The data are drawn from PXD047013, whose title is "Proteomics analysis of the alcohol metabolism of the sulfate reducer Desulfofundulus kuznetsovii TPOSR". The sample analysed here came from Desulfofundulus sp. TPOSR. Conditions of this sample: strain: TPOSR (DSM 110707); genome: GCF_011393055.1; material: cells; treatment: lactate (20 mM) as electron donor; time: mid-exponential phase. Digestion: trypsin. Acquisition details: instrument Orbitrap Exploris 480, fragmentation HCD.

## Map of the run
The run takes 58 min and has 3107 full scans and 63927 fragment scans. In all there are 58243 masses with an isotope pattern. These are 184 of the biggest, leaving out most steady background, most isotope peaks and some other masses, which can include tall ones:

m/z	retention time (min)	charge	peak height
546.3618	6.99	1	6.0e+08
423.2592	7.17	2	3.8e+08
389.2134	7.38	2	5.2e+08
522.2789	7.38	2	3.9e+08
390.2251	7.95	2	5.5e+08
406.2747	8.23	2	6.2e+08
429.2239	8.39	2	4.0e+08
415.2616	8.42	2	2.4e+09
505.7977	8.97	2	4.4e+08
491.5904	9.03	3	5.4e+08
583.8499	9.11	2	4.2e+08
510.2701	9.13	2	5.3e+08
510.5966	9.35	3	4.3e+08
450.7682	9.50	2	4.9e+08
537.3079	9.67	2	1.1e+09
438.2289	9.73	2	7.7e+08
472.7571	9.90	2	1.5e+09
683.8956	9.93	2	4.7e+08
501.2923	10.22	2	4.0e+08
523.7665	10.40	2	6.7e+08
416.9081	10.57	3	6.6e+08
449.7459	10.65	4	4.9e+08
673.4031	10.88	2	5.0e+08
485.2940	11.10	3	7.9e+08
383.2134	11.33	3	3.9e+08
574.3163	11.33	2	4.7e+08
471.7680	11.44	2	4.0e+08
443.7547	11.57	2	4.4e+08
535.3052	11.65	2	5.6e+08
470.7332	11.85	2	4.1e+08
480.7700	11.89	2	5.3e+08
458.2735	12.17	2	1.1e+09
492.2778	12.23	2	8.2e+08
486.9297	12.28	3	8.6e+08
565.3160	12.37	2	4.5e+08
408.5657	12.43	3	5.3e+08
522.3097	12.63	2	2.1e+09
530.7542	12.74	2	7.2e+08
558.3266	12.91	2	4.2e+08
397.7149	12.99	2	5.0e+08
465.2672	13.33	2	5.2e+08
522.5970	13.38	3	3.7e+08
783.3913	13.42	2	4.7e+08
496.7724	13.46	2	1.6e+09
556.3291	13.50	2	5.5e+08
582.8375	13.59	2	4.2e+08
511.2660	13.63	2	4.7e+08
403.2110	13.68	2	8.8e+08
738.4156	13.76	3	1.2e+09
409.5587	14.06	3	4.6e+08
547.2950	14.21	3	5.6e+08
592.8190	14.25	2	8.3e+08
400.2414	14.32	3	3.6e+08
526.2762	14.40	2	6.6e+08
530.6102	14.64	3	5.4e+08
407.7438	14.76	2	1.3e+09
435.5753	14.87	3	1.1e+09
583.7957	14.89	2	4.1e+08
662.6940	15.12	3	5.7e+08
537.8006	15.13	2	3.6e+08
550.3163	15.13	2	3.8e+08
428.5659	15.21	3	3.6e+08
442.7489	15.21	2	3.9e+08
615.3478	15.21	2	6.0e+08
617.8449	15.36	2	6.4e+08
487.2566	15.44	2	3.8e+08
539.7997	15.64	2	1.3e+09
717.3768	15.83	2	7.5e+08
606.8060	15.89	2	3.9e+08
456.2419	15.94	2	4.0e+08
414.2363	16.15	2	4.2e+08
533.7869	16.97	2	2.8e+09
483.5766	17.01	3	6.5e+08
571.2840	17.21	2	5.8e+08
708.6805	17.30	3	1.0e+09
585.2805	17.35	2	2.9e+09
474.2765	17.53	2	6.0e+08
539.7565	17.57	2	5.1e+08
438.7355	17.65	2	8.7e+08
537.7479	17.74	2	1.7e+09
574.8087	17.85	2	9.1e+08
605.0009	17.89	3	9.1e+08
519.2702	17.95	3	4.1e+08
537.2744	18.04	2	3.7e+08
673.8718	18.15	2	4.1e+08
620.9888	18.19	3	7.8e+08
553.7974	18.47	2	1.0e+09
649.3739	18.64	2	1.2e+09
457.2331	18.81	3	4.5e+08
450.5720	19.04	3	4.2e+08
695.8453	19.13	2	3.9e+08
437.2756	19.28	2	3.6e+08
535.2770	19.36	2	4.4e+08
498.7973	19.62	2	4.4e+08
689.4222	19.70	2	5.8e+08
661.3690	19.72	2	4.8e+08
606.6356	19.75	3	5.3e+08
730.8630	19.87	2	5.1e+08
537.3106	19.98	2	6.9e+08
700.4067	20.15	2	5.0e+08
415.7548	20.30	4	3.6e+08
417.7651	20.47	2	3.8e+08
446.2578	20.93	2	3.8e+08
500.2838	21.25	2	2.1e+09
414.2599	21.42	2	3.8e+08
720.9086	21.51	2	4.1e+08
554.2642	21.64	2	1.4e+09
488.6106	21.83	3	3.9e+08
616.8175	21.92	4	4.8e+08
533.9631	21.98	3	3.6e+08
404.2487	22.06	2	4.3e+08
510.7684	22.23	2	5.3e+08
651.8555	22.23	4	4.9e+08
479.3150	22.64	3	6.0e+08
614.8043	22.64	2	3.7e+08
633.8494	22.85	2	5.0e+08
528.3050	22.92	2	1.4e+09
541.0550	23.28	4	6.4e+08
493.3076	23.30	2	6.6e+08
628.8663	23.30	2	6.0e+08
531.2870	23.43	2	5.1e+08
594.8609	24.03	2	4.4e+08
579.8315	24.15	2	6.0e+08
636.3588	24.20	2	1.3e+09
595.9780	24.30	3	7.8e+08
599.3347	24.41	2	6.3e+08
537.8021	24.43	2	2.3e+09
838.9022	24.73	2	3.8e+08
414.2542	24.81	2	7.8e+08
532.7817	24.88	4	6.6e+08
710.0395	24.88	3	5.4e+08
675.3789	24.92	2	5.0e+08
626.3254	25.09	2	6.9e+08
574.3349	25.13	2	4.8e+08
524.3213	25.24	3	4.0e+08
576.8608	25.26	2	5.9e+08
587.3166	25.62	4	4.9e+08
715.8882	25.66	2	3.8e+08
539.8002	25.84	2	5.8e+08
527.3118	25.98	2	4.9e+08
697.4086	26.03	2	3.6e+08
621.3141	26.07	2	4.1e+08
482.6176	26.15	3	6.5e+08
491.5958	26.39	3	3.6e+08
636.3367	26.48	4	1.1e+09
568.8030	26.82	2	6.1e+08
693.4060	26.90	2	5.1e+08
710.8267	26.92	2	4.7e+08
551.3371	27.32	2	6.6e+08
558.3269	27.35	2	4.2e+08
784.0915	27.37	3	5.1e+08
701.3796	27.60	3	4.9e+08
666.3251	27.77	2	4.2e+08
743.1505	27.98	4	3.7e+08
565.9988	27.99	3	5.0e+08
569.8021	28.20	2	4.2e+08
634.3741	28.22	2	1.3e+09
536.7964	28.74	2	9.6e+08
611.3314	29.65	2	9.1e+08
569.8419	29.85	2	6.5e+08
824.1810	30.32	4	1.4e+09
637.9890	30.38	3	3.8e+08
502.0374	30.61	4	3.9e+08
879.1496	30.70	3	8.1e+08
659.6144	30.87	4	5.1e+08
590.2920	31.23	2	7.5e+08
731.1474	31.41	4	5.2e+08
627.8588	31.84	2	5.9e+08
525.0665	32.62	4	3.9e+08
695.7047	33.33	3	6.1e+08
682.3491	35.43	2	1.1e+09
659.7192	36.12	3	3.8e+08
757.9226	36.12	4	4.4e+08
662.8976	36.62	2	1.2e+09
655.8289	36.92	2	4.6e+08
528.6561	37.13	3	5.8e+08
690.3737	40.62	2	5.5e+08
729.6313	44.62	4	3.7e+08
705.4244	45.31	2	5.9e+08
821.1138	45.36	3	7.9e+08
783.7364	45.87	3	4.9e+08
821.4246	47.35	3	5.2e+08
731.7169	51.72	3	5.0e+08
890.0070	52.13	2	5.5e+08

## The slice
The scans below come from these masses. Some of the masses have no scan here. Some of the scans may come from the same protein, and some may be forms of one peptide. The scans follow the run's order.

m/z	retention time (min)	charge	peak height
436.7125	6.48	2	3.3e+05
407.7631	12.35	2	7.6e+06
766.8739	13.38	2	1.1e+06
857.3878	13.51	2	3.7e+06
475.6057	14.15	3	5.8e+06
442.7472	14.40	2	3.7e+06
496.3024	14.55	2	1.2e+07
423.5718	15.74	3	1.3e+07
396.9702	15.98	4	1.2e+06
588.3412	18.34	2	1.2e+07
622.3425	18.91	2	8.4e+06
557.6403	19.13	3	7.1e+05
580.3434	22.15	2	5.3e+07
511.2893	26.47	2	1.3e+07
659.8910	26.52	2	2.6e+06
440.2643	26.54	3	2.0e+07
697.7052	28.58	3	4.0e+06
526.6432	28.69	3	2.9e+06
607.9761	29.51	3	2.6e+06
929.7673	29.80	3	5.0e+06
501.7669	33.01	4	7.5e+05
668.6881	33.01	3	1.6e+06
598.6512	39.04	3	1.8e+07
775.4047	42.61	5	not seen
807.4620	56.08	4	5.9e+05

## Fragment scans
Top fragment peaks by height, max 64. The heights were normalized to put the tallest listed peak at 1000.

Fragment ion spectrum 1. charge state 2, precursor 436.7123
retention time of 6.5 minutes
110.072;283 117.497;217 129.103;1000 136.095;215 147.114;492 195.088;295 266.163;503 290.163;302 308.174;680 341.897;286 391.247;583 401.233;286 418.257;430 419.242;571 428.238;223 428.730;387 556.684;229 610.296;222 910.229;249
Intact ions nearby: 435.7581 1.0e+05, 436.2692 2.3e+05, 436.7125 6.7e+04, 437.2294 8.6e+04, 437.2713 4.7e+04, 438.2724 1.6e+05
Putative IDs: unknown

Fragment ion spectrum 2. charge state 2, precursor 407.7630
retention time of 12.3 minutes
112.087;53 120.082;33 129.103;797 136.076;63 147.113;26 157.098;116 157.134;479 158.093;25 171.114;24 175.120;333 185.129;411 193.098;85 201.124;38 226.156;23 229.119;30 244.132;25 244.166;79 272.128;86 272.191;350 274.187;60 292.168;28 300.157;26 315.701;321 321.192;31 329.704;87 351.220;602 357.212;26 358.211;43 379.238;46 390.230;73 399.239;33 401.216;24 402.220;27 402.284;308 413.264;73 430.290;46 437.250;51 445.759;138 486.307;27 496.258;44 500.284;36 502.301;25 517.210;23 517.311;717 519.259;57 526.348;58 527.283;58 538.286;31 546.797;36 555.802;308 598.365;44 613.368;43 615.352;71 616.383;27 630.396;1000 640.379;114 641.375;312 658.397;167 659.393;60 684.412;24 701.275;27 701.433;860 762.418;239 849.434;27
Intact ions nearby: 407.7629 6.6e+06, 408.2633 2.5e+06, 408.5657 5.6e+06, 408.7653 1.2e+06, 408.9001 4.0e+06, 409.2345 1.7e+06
Putative IDs:
1. IAIDKVR (prob. 95%)
Source protein: Respiratory nitrate reductase, gamma subunit (SAMN02745219_00878, A0A1M6DAA5, Desulfofundulus thermosubterraneus)
Identified fragments:
y5: 630.396
y6: 701.433
y4: 517.311
y6^2+: 351.220
a2: 157.134
b2: 185.129
y1: 175.120
y5^2+: 315.701
y3: 402.284
y2: 274.187
Imm-R-17: 112.087
y5-17: 613.368
ID-28 internal: 201.124
y4-17: 500.284
ID internal: 229.119
AID internal: 300.157
IDK internal: 357.212
DK internal: 244.132
y1-17: 158.093
y6-17: 684.412
Likely co-fragmented peptide: LGYKFEKNPK, charge 3, m/z 408.57; its peaks: y1 147.113, b2 171.114, y2 244.166, y3 358.211, y4 486.307, y5 615.352, y6 762.418

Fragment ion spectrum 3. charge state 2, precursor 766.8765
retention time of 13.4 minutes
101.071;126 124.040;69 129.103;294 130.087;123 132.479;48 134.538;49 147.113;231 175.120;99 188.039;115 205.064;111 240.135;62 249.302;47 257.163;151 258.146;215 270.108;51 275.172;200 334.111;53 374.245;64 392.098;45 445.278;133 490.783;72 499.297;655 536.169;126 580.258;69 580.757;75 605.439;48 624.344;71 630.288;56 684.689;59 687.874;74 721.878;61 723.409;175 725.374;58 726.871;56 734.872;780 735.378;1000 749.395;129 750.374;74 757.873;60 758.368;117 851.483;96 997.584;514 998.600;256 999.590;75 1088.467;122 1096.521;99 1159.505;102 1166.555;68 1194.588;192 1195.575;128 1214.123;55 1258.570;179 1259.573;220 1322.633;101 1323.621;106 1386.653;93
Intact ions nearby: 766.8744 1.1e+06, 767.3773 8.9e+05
Putative IDs:
1. GM[Oxidation]ESDPRGLEAVQK (prob. 99%)
Source protein: Putative GTP cyclohydrolase 1 type 2, NIF3 family (SAMN02745219_01371, A0A1M6F5F7, Desulfofundulus thermosubterraneus)
Identified fragments:
p-64^2+ iso1: 735.378
p-64^2+: 734.872
y9^2+: 499.297
y9: 997.584
y1-18: 129.103
y1: 147.113
b12 iso1: 1259.573
y2-17: 258.146
y2: 275.172
b12: 1258.570
y2-18: 257.163
y4: 445.278
b5: 536.169
Imm-Q: 101.071
y1-17: 130.087
b10: 1088.467
p-17^2+: 758.368
b2: 205.064
b11: 1159.505
b13-64: 1322.633
b13: 1386.653
b11^2+ iso1: 580.757
y9-17^2+: 490.783
b11^2+: 580.258
y3: 374.245
p-18^2+: 757.873
b3: 334.111
b3-64: 270.108

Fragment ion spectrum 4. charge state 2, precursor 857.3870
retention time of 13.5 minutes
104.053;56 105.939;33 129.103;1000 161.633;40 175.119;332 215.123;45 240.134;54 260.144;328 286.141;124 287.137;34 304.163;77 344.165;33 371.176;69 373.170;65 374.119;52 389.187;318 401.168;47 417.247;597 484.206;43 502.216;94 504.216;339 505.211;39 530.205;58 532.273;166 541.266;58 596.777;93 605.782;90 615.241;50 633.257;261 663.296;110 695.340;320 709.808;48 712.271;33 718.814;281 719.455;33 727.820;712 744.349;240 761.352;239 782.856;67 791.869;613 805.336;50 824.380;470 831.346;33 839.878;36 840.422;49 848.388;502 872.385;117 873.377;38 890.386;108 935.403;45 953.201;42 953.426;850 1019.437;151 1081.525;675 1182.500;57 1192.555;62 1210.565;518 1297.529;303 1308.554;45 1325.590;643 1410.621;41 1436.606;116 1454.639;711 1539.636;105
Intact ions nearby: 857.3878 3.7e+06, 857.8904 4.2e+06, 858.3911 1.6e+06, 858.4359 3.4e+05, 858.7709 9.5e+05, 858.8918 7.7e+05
Putative IDs:
1. MKEDEKEEYDLER (prob. 75%)
Identified fragments:
y7: 953.426
y11^2+: 727.820
y11: 1454.639
y8: 1081.525
y10: 1325.590
y12^2+: 791.869
y3: 417.247
y9: 1210.565
p-18^2+: 848.388
y6: 824.380
b4: 504.216
y1: 175.119
b2: 260.144
y5: 695.340
b3: 389.187
b10: 1297.529
y11-18^2+: 718.814
b5: 633.257
b6: 761.352
y4: 532.273
b8: 1019.437
b7-18: 872.385
y11-18: 1436.606
y10^2+: 663.296
b7: 890.386
KEDE internal: 502.216
y9-18^2+: 596.777
y9^2+: 605.782
y2: 304.163
b3-18: 371.176
y12-18^2+: 782.856
KED internal: 373.170
y9-18: 1192.555
y8^2+: 541.266
b9: 1182.500
Imm-M: 104.053
EDE internal: 374.119
b5-18: 615.241
y7-18: 935.403
y10-17: 1308.554
b11: 1410.621
b7-17: 873.377
y2-17: 287.137

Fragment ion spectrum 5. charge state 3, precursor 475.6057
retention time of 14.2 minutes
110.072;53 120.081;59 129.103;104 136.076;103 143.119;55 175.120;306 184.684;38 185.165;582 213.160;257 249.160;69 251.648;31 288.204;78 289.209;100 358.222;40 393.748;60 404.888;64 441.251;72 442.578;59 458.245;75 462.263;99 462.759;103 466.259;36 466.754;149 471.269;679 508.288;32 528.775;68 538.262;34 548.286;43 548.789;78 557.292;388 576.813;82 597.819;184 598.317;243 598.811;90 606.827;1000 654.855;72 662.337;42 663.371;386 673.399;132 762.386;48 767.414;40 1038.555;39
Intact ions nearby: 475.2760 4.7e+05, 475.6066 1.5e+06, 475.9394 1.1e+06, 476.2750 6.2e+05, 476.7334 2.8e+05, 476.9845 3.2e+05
Putative IDs:
1. VLVGDPEREVRR (prob. 99%)
Source protein: a variant or close relative of Putative GTP cyclohydrolase 1 type 2, NIF3 family (SAMN02745219_01371, A0A1M6F5F7, Desulfofundulus thermosubterraneus)
Identified fragments:
y10^2+: 606.827
y7^2+: 471.269
a2: 185.165
y9^2+: 557.292
y11^2+: 663.371
y1: 175.120
b2: 213.160
y10-17^2+: 598.317
y10-18^2+: 597.819
y7-17^2+: 462.759
y7-18^2+: 462.263
y11-17^2+: 654.855
y10^3+: 404.888
y9-18^2+: 548.286
y5^2+: 358.222
PEREVR internal: 767.414
y8-18: 1038.555

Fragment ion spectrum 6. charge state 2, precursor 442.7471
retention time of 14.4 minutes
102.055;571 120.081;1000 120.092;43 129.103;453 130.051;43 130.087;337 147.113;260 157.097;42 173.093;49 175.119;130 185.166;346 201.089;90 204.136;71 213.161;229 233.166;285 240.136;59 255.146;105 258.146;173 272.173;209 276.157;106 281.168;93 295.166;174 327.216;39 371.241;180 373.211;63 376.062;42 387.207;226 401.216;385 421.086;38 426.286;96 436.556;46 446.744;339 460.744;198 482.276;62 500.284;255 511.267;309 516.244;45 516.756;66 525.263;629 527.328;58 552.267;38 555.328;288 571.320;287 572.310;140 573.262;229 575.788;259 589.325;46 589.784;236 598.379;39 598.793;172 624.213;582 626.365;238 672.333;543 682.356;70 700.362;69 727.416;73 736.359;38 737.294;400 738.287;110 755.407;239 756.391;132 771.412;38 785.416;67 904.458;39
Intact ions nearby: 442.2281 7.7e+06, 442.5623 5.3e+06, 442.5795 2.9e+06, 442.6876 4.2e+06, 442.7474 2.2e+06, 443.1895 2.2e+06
Putative IDs:
1. VLVGDPER (prob. 98%)
Source protein: a variant or close relative of Putative GTP cyclohydrolase 1 type 2, NIF3 family (SAMN02745219_01371, A0A1M6F5F7, Desulfofundulus thermosubterraneus)
Identified fragments:
Imm-E: 102.055
y6: 672.333
y3: 401.216
a2: 185.166
b2: 213.161
y5: 573.262
y1: 175.119
y7: 785.416
y4: 516.244
Likely co-fragmented peptide: ARVVEAEAEVPR, charge 3, m/z 442.58; its peaks: y2 272.173, b3 327.216, y3 371.241, b4 426.286, y4 500.284, b5 555.328, y5 571.320, b6 626.365, y6 700.362, b7 755.407

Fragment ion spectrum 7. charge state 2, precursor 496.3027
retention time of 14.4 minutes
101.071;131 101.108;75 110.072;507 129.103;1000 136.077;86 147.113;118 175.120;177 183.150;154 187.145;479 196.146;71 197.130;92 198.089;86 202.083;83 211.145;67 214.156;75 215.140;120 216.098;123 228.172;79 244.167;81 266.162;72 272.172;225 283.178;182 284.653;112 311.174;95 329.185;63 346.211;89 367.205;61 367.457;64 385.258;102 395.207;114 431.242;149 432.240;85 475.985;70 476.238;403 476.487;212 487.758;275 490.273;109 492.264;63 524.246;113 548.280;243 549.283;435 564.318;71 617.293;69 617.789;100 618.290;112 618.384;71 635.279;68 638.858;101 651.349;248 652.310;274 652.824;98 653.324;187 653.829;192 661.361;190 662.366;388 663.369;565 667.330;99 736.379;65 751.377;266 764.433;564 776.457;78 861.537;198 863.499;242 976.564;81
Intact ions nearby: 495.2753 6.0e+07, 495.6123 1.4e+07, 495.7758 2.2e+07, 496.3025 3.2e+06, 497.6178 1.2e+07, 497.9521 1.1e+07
Putative IDs:
1. KVLSFAAQK (prob. 90%)
Source protein: Prismane/CO dehydrogenase family protein (SAMN02745219_00170, A0A1M6AJH9, Desulfofundulus thermosubterraneus)
Identified fragments:
y1-18: 129.103
y7: 764.433
y6: 651.349
y8: 863.499
Imm-Q: 101.071
y1: 147.113
y3: 346.211
b2: 228.172
a1: 101.108
y5: 564.318
b2-17: 211.145
y3-17: 329.185

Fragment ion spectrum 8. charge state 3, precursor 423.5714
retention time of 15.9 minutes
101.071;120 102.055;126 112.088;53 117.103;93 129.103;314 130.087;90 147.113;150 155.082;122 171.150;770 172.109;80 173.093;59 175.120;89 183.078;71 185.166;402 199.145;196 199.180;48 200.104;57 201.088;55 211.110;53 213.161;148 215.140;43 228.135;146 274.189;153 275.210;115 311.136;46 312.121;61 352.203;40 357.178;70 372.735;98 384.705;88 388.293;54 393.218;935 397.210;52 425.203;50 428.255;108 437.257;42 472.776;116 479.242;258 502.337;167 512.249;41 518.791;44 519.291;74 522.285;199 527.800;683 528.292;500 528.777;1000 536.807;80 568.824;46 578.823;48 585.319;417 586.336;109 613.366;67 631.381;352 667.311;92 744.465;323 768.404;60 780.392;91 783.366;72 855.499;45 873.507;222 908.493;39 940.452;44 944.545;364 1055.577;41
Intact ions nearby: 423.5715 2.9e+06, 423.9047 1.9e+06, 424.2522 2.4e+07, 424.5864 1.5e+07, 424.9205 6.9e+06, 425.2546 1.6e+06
Against scan 5, the neutral mass is about 156.10 Da lighter. Recurring here: that scan's b2 and y1. Shifted by that mass, divided by the ion's charge: scan 5's y7^2+ to 393.218 (y6^2+ here), y9^2+ to 479.242 (y8^2+ here), y10^2+ to 528.777 (y9^2+ here), y11^2+ to 585.319 (y10^2+ here).
Putative IDs:
1. VLVGDPEREVR (prob. 99%)
Source protein: a variant or close relative of Putative GTP cyclohydrolase 1 type 2, NIF3 family (SAMN02745219_01371, A0A1M6F5F7, Desulfofundulus thermosubterraneus)
Identified fragments:
y9^2+: 528.777
y6^2+: 393.218
y10^2+: 585.319
a2: 185.166
y8^2+: 479.242
y2: 274.189
b2: 213.161
Imm-E: 102.055
y1: 175.120
y6-17^2+: 384.705
y6-17: 768.404
Imm-R-17: 112.088
y8-17: 940.452
PERE internal: 512.249
Likely co-fragmented peptide: VVQAEIENLKK, charge 3, m/z 424.25; its peaks: y1 147.113, b2 199.145, y2 275.210, y3 388.293, y4 502.337, y5 631.381, y6 744.465, y7 873.507, y8 944.545

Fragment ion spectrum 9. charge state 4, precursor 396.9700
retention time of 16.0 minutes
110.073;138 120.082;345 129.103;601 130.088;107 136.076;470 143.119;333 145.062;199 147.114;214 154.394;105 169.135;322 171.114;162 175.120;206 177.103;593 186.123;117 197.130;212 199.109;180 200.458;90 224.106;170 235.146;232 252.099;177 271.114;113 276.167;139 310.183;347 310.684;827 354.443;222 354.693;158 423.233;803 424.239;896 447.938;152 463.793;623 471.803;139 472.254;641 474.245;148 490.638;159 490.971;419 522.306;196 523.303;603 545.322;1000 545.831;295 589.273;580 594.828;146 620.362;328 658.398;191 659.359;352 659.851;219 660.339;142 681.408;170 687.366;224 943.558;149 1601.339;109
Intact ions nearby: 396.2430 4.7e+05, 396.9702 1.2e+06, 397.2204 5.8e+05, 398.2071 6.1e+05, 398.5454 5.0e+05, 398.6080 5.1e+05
Putative IDs:
1. VAPEDMGKVIGKQGR (prob. 99%)
Source protein: RNA-binding protein KhpA (khpA, A0A1M6KUH4, Desulfofundulus thermosubterraneus)
Identified fragments:
y5: 545.322
y13^3+: 472.254
y12^2+: 659.359
a2: 143.119
y13^4+: 354.443
y1: 175.120
y6: 658.398
b2: 171.114
y13^4+ iso1: 354.693
y11^2+: 594.828
y9^2+: 471.803

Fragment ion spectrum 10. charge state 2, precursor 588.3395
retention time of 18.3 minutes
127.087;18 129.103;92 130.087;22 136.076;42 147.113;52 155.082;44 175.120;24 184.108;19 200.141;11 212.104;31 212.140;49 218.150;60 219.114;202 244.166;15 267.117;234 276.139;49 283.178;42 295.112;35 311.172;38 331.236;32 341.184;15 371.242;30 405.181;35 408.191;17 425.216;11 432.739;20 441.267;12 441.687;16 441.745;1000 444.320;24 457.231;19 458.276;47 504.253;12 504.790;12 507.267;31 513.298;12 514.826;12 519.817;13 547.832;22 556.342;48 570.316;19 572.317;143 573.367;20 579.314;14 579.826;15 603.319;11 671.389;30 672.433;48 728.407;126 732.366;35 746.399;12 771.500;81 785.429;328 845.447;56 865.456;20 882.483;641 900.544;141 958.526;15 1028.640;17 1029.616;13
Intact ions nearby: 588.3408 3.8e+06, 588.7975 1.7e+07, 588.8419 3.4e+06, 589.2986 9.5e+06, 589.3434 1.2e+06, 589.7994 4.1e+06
Putative IDs: unidentified

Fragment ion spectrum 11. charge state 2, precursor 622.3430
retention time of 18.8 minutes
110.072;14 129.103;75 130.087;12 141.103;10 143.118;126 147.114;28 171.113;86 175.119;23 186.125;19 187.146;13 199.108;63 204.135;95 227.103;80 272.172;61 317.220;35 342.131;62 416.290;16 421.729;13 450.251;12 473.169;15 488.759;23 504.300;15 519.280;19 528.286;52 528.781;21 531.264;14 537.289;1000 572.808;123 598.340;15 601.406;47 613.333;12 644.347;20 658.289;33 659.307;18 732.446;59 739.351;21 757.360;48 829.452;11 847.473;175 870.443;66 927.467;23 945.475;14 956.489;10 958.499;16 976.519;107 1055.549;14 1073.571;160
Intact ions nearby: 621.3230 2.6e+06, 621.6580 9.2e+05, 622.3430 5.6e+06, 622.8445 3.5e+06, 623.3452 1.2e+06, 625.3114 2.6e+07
Relative to scan 9, the neutral mass is about 341.18 Da lighter. Recurring here: that scan's b2. Moved by the same mass, divided by the ion's charge: scan 9's y6 to 317.220 (y3 here), y12^2+ to 488.759 (y9^2+ here).
Putative IDs:
1. VAPEDMGKVIGK (prob. 99%)
Source protein: RNA-binding protein KhpA (khpA, A0A1M6KUH4, Desulfofundulus thermosubterraneus)
Identified fragments:
y10^2+: 537.289
y8: 847.473
y10: 1073.571
a2: 143.118
y11^2+: 572.808
y9: 976.519
y2: 204.135
b2: 171.113
PE internal: 227.103
y1-18: 129.103
PE-28 internal: 199.108
PED internal: 342.131
y7: 732.446
y10-18^2+: 528.286
y6: 601.406
y3: 317.220
PEDMGK internal: 658.289
y1: 147.114
y9^2+: 488.759
b9: 927.467
y10-17^2+: 528.781
y2-18: 186.125
y9-18: 958.499
y4: 416.290
PEDM internal: 473.169
p-18^2+: 613.333
y1-17: 130.087

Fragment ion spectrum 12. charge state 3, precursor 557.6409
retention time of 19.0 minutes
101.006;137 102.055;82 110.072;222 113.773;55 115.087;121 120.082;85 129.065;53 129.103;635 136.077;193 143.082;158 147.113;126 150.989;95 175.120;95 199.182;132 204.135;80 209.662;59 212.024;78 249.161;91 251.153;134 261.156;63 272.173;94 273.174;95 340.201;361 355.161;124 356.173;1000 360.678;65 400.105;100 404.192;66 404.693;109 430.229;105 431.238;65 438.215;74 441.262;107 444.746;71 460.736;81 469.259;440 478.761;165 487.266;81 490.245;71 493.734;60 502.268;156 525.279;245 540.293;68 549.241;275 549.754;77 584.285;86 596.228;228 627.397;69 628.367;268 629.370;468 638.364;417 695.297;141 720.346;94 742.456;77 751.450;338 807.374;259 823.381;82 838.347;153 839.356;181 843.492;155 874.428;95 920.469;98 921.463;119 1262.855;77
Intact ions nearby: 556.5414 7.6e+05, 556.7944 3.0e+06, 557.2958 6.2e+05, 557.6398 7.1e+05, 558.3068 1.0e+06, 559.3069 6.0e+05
Putative IDs:
1. GRPVDLIISH[Oxidation]HPEGK (prob. 35%)
2. GRPVDLIISHH[Oxidation]PEGK (prob. 35%)
Source protein: a variant or close relative of Putative GTP cyclohydrolase 1 type 2, NIF3 family (SAMN02745219_01371, A0A1M6F5F7, Desulfofundulus thermosubterraneus), if the peptide is right
Identified fragments for the first candidate:
y1-18: 129.103
b6: 638.364
b7: 751.450
y7: 807.374
b5: 525.279
Imm-H: 110.072
y1: 147.113
y4: 430.229
y8: 920.469
y6: 720.346
Imm-E: 102.055
y8^2+: 460.736
y2: 204.135
y7^2+: 404.192
y6^2+: 360.678

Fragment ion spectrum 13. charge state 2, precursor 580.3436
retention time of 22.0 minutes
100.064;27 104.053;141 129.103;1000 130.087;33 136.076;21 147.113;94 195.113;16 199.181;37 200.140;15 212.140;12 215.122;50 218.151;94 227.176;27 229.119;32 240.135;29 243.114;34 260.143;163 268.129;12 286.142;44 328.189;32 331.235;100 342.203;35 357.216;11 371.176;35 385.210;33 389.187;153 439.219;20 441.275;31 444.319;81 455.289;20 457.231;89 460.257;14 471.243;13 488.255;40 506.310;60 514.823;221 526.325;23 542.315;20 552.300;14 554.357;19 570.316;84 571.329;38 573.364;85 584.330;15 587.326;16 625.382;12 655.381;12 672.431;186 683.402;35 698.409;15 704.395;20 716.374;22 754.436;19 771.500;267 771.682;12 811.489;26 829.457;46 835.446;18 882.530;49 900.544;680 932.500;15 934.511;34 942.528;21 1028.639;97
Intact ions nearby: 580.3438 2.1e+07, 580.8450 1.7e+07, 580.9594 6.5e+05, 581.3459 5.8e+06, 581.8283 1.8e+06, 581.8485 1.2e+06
Putative IDs: none found

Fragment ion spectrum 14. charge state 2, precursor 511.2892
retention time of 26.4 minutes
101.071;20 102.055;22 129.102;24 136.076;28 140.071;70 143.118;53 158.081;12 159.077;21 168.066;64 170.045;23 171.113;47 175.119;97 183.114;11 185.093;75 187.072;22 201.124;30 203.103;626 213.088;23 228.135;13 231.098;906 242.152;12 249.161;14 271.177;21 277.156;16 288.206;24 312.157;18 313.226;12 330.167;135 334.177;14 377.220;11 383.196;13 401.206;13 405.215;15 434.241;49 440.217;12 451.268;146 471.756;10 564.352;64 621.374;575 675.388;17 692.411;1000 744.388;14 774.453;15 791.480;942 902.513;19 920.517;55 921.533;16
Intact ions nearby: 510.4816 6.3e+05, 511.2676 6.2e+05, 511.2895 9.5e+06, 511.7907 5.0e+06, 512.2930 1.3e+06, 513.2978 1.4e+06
Putative IDs:
1. TEVAGIYLR (prob. 99%)
Source protein: Respiratory nitrate reductase, gamma subunit (SAMN02745219_00878, A0A1M6DAA5, Desulfofundulus thermosubterraneus)
Identified fragments:
y6: 692.411
y7: 791.480
b2: 231.098
a2: 203.103
y5: 621.374
y3: 451.268
b3: 330.167
y1: 175.119
y4: 564.352
y8: 920.517
VA-28 internal: 143.118
y3-17: 434.241
VA internal: 171.113
Imm-Y: 136.076
y2: 288.206
b2-18: 213.088
Imm-E: 102.055
y2-17: 271.177
y8-18: 902.513
b3-18: 312.157
y6-17: 675.388
IY internal: 277.156
y7-17: 774.453
AGIY internal: 405.215
IY-28 internal: 249.161
GIY internal: 334.177
b4: 401.206
b4-18: 383.196
VAG internal: 228.135
b5-18: 440.217
AGI internal: 242.152

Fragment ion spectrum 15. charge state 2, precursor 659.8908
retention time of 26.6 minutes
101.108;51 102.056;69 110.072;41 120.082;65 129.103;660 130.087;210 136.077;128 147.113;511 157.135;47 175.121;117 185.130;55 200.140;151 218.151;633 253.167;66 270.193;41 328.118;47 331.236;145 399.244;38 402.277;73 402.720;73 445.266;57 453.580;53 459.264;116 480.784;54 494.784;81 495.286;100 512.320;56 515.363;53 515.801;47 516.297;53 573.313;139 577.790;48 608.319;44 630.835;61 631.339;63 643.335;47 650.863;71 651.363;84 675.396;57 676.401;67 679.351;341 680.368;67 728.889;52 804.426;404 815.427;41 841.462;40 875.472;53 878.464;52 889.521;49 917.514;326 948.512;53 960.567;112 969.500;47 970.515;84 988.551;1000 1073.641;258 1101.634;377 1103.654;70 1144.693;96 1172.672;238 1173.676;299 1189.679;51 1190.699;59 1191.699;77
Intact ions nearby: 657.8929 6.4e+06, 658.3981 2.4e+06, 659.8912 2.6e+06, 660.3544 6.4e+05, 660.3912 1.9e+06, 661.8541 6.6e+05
Putative IDs:
1. IREIYELAIAK (prob. 99%)
Source protein: Putative GTP cyclohydrolase 1 type 2, NIF3 family (SAMN02745219_01371, A0A1M6F5F7, Desulfofundulus thermosubterraneus)
Identified fragments:
b8: 988.551
y1-18: 129.103
y2: 218.151
y1: 147.113
b6: 804.426
b9: 1101.634
b7: 917.514
b10 iso1: 1173.676
a9: 1073.641
b10: 1172.672
y1-17: 130.087
y2-18: 200.140
y3: 331.236
Imm-Y: 136.077
b7^2+: 459.264
b4-17: 495.286
b8^2+: 494.784
y4: 402.277
b6^2+: 402.720
Imm-E: 102.056
b2-17: 253.167
b5: 675.396
b4: 512.320
LA internal: 185.130
y9-18^2+: 516.297
y5: 515.363
Imm-K: 101.108
a7: 889.521
LA-28 internal: 157.135
b2: 270.193
b3: 399.244

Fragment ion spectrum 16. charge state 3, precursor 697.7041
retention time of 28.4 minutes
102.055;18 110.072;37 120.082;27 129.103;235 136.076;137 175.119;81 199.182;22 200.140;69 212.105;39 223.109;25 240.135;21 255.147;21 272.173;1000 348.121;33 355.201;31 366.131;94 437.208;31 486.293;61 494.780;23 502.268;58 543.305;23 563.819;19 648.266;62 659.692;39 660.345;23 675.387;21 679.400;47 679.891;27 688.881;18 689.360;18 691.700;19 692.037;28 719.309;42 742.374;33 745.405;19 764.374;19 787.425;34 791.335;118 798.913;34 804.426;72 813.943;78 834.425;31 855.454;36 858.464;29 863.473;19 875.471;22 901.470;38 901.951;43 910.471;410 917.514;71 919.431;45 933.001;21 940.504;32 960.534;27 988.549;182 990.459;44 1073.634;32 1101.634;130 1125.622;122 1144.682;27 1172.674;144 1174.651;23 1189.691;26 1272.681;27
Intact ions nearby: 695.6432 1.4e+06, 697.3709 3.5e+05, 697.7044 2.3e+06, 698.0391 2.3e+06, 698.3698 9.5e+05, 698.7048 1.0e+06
Relative to scan 15, the neutral mass is about 772.32 Da heavier. Recurring here: that scan's b5, b6, b7, b8, b8^2+, b9 and b10. Shifted by that mass: that scan's y1 to 919.431 (y8 here), y2 to 990.459 (y9 here).
Putative IDs:
1. IREIYELAIAKGMESDPR (prob. 99%)
Source protein: Putative GTP cyclohydrolase 1 type 2, NIF3 family (SAMN02745219_01371, A0A1M6F5F7, Desulfofundulus thermosubterraneus)
Identified fragments:
y2: 272.173
b16^2+: 910.471
b8: 988.549
b10: 1172.674
Imm-Y: 136.076
b9: 1101.634
y7: 791.335
y1: 175.119
b6: 804.426
b7: 917.514
AK internal: 200.140
b12^2+: 679.400
y8: 919.431
y9: 990.459
b16-17^2+: 901.951
b16-18^2+: 901.470
MES internal: 348.121
a9: 1073.634
p-17^3+: 692.037
a10: 1144.682
b8^2+: 494.780
y2-17: 255.147
b5: 675.387
p-18^3+: 691.700
Imm-E: 102.055

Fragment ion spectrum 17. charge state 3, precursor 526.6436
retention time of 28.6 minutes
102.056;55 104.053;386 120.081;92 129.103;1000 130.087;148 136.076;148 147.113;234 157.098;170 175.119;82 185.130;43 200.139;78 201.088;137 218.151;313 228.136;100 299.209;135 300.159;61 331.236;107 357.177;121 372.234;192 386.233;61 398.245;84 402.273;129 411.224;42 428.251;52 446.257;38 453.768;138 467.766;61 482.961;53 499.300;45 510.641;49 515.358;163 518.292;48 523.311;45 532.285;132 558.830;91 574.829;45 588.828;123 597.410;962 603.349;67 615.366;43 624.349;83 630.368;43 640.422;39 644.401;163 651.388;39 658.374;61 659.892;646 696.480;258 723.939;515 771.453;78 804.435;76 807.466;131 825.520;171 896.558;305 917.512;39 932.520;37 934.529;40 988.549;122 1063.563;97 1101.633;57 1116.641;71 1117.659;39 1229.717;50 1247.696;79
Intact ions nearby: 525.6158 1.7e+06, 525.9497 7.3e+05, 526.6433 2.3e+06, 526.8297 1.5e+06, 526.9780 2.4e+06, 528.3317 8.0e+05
Compared with scan 15, the neutral mass is about 259.14 Da heavier. Shared peaks include that scan's y1, y2, y3, y4 and y5. Moved by the same mass, divided by the ion's charge: scan 15's b3 to 658.374 (b5 here), b4 to 771.453 (b6 here), b5 to 934.529 (b7 here), b6 to 1063.563 (b8 here), b6^2+ to 532.285 (b8^2+ here).
Putative IDs:
1. MKIREIYELAIAK (prob. 99%)
Source protein: Putative GTP cyclohydrolase 1 type 2, NIF3 family (SAMN02745219_01371, A0A1M6F5F7, Desulfofundulus thermosubterraneus)
Identified fragments:
y1-18: 129.103
y11^2+: 659.892
y12^2+: 723.939
Imm-M: 104.053
y2: 218.151
y1: 147.113
y5: 515.358
y6: 644.401
y1-17: 130.087
Imm-Y: 136.076
b8^2+: 532.285
y7: 807.466
y4: 402.273
b9^2+: 588.828
y3: 331.236
b8: 1063.563
b10^2+: 624.349
b10: 1247.696
b6: 771.453
y2-18: 200.139
y10^2+: 603.349
b6^2+: 386.233
b7^2+: 467.766
b5: 658.374
Imm-E: 102.056
y12^3+: 482.961
LA internal: 185.130
b7: 934.529
y11-17^2+: 651.388

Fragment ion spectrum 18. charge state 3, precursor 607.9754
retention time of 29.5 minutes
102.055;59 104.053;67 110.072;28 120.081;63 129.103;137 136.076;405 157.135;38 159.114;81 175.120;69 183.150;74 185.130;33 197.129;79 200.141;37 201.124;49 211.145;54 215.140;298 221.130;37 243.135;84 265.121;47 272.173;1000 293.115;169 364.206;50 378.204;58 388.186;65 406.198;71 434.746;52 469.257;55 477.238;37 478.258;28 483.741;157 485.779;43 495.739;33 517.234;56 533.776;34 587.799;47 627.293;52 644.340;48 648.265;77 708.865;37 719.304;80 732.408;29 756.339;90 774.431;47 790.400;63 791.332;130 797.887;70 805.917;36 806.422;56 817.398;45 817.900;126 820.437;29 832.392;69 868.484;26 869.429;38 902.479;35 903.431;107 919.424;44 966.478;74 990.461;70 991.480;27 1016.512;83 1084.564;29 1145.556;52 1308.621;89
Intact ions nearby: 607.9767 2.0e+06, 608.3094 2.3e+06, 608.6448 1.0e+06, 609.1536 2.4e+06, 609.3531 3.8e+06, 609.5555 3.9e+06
Relative to scan 16, the neutral mass is about 269.19 Da lighter. Shared peaks include that scan's y1, y2, y7, y8 and y9. Shifted by that mass: scan 16's b5 to 406.198 (b3 here).
Putative IDs:
1. EIYELAIAKGMESDPR (prob. 99%)
Source protein: Putative GTP cyclohydrolase 1 type 2, NIF3 family (SAMN02745219_01371, A0A1M6F5F7, Desulfofundulus thermosubterraneus)
Identified fragments:
y2: 272.173
Imm-Y: 136.076
a2: 215.140
YE internal: 293.115
y7: 791.332
b2: 243.135
b3: 406.198
y9: 990.461
y1: 175.120
Imm-M: 104.053
b3-18: 388.186
y14^2+: 790.400
a1: 102.055
a3: 378.204
b4-18: 517.234
y12^2+: 644.340
YE-28 internal: 265.121
y11^2+: 587.799
y8: 919.424
LA-28 internal: 157.135
YELA internal: 477.238
y13^2+: 708.865
AK internal: 200.141
y9^2+: 495.739
LA internal: 185.130

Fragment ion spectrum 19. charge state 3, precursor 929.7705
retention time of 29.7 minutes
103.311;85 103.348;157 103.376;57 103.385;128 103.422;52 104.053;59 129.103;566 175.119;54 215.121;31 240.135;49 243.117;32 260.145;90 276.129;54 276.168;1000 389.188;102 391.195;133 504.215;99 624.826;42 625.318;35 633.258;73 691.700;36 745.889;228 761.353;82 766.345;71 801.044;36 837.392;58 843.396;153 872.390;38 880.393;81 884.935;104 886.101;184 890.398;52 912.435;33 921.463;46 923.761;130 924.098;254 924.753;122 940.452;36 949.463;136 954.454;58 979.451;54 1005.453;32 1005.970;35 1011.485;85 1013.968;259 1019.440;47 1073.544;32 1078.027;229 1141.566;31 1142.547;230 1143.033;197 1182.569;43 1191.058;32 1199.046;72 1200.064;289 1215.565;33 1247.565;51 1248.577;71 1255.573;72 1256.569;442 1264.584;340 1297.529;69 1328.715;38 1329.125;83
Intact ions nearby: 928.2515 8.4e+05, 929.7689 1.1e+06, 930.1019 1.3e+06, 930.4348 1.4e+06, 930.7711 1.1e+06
Putative IDs:
1. MKDEEKEEYDLERLVNPYDDTR (prob. 90%)
2. MKEDEKEEYDLERLVNPYDDTR (prob. 5%)
Source protein: Putative GTP cyclohydrolase 1 type 2, NIF3 family (SAMN02745219_01371, A0A1M6F5F7, Desulfofundulus thermosubterraneus)
Identified fragments for the first candidate:
y2: 276.168
b20^2+: 1256.569
y20^2+: 1264.584
y16^2+: 1013.968
p-17^3+: 924.098
y18^2+: 1142.547
y17^2+: 1078.027
y12^2+: 745.889
y20^3+: 843.396
y15^2+: 949.463
y3: 391.195
p-18^3+: 923.761
y14^2+: 884.935
b4: 504.215
b2: 260.145
b16^2+: 1011.485
b6: 761.353
y7: 880.393
b5: 633.258
b19^2+: 1199.046
y20-18^2+: 1255.573
y6: 766.345
b10: 1297.529
Imm-M: 104.053
b15^2+: 954.454
y1: 175.119
y8: 979.451
b7: 890.398
b20-18^2+: 1247.565
b8: 1019.440
y10^2+: 624.826
b7-18: 872.390
y15-18^2+: 940.452
b2-17: 243.117
y16-17^2+: 1005.453

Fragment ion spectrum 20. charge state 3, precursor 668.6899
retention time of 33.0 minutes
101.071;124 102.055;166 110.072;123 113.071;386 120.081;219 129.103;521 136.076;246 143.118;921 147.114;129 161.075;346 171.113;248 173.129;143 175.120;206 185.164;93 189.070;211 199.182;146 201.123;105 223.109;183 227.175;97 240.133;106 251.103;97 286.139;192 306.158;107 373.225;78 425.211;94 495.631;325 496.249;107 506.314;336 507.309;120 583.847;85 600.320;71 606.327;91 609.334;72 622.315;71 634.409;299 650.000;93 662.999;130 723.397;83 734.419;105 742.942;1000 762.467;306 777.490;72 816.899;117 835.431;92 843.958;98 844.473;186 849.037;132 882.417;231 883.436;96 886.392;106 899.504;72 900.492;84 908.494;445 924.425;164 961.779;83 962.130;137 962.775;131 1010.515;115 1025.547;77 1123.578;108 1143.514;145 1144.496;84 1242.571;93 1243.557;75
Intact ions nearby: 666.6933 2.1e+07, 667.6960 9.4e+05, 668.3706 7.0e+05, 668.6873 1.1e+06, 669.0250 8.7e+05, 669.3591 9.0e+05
Putative IDs:
1. GMESDPRGLEAVQKFLAR (prob. 90%)
Source protein: Putative GTP cyclohydrolase 1 type 2, NIF3 family (SAMN02745219_01371, A0A1M6F5F7, Desulfofundulus thermosubterraneus)
Identified fragments:
y13^2+: 742.942
y16^2+: 908.494
a2: 161.075
y4: 506.314
y6: 762.467
y5: 634.409
Imm-F: 120.081
b2: 189.070
y1: 175.120
Imm-E: 102.055
b11: 1143.514
Imm-Q: 101.071
b12: 1242.571
y6-17^2+: 373.225

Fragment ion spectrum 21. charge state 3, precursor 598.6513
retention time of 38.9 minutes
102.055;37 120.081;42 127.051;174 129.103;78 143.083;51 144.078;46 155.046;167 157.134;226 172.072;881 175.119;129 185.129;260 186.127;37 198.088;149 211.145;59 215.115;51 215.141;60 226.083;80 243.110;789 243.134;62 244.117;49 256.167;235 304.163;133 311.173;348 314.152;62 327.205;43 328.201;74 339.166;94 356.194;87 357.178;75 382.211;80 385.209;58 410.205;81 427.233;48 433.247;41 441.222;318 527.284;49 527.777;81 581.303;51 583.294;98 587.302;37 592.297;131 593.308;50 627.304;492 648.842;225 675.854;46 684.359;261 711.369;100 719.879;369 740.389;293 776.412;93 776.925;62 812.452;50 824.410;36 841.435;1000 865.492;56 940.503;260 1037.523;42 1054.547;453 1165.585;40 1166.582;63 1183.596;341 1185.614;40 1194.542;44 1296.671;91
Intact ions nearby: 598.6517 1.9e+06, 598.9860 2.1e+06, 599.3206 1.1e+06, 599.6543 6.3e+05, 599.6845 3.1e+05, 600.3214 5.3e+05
Putative IDs:
1. GNALAALENVTLWHER (prob. 75%)
Identified fragments:
y6: 841.435
b2: 172.072
b3: 243.110
y4: 627.304
b11: 1054.547
y12^2+: 719.879
y9: 1183.596
y3: 441.222
b8: 740.389
y11^2+: 684.359
AL internal: 185.129
y7: 940.503
ALA internal: 256.167
AL-28 internal: 157.134
y10^2+: 648.842
b2-17: 155.046
y2: 304.163
y9^2+: 592.297
y1: 175.119
y12-17^2+: 711.369
y9-18^2+: 583.294
b4-17: 339.166
y13^2+: 776.412
y10: 1296.671
b4: 356.194
b5-17: 410.205
y8^2+: 527.777
b3-17: 226.083
LEN internal: 357.178
a4: 328.201
LE internal: 243.134
y4^2+: 314.152
TL internal: 215.141
AALE internal: 385.209
AA internal: 143.083
a3: 215.115
b5: 427.233
y11-17^2+: 675.854
a2: 144.078
ALAA internal: 327.205
b11-17: 1037.523
y9-18: 1165.585
Imm-E: 102.055
y6-17: 824.410

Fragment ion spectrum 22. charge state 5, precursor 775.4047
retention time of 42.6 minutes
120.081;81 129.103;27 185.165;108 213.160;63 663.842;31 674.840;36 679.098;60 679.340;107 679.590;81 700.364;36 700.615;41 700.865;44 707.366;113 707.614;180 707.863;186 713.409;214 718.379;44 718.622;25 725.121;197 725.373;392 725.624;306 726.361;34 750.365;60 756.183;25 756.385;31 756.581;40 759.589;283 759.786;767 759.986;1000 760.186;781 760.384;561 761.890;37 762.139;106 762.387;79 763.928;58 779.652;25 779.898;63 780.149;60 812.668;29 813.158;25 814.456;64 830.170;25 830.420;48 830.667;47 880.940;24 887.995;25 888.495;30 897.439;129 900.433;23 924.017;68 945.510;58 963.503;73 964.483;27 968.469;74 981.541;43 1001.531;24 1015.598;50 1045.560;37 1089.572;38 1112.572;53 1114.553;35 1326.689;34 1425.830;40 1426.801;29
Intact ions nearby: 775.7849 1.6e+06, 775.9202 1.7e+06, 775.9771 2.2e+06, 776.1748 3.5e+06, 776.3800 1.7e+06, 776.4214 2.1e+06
Putative IDs: unknown

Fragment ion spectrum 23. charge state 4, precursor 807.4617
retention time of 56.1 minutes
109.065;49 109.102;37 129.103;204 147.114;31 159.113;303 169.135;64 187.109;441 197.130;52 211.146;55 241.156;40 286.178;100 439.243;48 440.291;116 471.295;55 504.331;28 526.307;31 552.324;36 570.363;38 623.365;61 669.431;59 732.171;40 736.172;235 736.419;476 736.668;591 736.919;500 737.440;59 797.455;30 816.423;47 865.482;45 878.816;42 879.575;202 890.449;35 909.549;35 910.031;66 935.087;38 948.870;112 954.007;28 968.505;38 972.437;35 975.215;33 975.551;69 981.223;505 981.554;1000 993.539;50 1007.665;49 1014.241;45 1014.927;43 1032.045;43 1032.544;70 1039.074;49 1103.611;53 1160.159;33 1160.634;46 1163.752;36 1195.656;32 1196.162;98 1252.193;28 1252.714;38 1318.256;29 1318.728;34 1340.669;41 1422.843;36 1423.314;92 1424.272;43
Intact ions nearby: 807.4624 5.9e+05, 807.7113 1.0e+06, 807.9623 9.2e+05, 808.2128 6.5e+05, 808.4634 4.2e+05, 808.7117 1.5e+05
Putative IDs:
1. SVVPPLMLALEQMSEKYFGVKPLVVGPGIK (prob. 99%)
Source protein: Type III pantothenate kinase (coaX, A0A1M6JX74, Desulfofundulus thermosubterraneus)
Identified fragments:
y27^3+ iso1: 981.554
y27^3+: 981.223
b2: 187.109
y3^2+: 159.113
y1-18: 129.103
y9: 879.575
y9^2+: 440.291
y26^3+: 948.870
b3: 286.178
b18^2+: 1032.544
PPLMLA internal: 623.365
y7: 669.431
y14^2+: 737.440
y5: 471.295
y20^2+: 1103.611
y19^2+: 1039.074
y10: 1007.665
y28^3+: 1014.241
y24^3+: 878.816
y6: 570.363
PPLML internal: 552.324
y12: 1163.752
y21^2+: 1160.159
y22^2+: 1195.656
PLMLA internal: 526.307
y1: 147.114
y22^3+: 797.455
y10^2+: 504.331
y23^2+: 1252.193

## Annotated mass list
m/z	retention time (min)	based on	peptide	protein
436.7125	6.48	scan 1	unlabelled	-
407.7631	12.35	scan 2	IAIDKVR	Respiratory nitrate reductase, gamma subunit (A0A1M6DAA5)
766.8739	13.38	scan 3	GM[Oxidation]ESDPRGLEAVQK	Putative GTP cyclohydrolase 1 type 2, NIF3 family (A0A1M6F5F7)
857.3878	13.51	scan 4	MKEDEKEEYDLER (uncertain)	-
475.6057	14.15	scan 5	VLVGDPEREVRR	a variant or close relative of Putative GTP cyclohydrolase 1 type 2, NIF3 family (A0A1M6F5F7)
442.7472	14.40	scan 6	VLVGDPER	a variant or close relative of Putative GTP cyclohydrolase 1 type 2, NIF3 family (A0A1M6F5F7)
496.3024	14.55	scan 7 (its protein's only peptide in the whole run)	KVLSFAAQK	Prismane/CO dehydrogenase family protein (A0A1M6AJH9) (rests on one peptide)
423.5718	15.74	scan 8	VLVGDPEREVR	a variant or close relative of Putative GTP cyclohydrolase 1 type 2, NIF3 family (A0A1M6F5F7)
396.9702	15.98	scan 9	VAPEDMGKVIGKQGR	khpA
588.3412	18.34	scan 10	unlabelled	-
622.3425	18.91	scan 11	VAPEDMGKVIGK	khpA
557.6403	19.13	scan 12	GRPVDLIISH[Oxidation]HPEGK (only a guess)	a variant or close relative of Putative GTP cyclohydrolase 1 type 2, NIF3 family (A0A1M6F5F7), if the peptide is right
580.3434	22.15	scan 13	unlabelled	-
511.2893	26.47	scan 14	TEVAGIYLR	Respiratory nitrate reductase, gamma subunit (A0A1M6DAA5)
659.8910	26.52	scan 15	IREIYELAIAK	Putative GTP cyclohydrolase 1 type 2, NIF3 family (A0A1M6F5F7)
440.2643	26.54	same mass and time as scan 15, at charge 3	IREIYELAIAK	Putative GTP cyclohydrolase 1 type 2, NIF3 family (A0A1M6F5F7)
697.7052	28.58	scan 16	IREIYELAIAKGMESDPR	Putative GTP cyclohydrolase 1 type 2, NIF3 family (A0A1M6F5F7)
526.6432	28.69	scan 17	MKIREIYELAIAK	Putative GTP cyclohydrolase 1 type 2, NIF3 family (A0A1M6F5F7)
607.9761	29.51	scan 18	EIYELAIAKGMESDPR	Putative GTP cyclohydrolase 1 type 2, NIF3 family (A0A1M6F5F7)
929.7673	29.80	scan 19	MKDEEKEEYDLERLVNPYDDTR	Putative GTP cyclohydrolase 1 type 2, NIF3 family (A0A1M6F5F7)
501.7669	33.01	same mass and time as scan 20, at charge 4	GMESDPRGLEAVQKFLAR	Putative GTP cyclohydrolase 1 type 2, NIF3 family (A0A1M6F5F7)
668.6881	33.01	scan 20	GMESDPRGLEAVQKFLAR	Putative GTP cyclohydrolase 1 type 2, NIF3 family (A0A1M6F5F7)
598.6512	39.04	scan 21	GNALAALENVTLWHER (uncertain)	-
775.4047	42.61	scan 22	unlabelled	-
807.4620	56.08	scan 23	SVVPPLMLALEQMSEKYFGVKPLVVGPGIK	coaX

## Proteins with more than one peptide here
- Scans 2 and 14: 2 peptides of Respiratory nitrate reductase, gamma subunit (SAMN02745219_00878, A0A1M6DAA5, Desulfofundulus thermosubterraneus). These scans cover residues 47-55 and 136-142 of its 268 residues.
- Scans 3, 5, 6, 8, 15, 16, 17, 18, 19 and 20: 10 peptides of Putative GTP cyclohydrolase 1 type 2, NIF3 family (SAMN02745219_01371, A0A1M6F5F7, Desulfofundulus thermosubterraneus) or of its close relatives. Scan 12 may belong here too.
- Scans 9 and 11: 2 peptides of RNA-binding protein KhpA (khpA, A0A1M6KUH4, Desulfofundulus thermosubterraneus). These scans cover residues 36-50 of its 75 residues.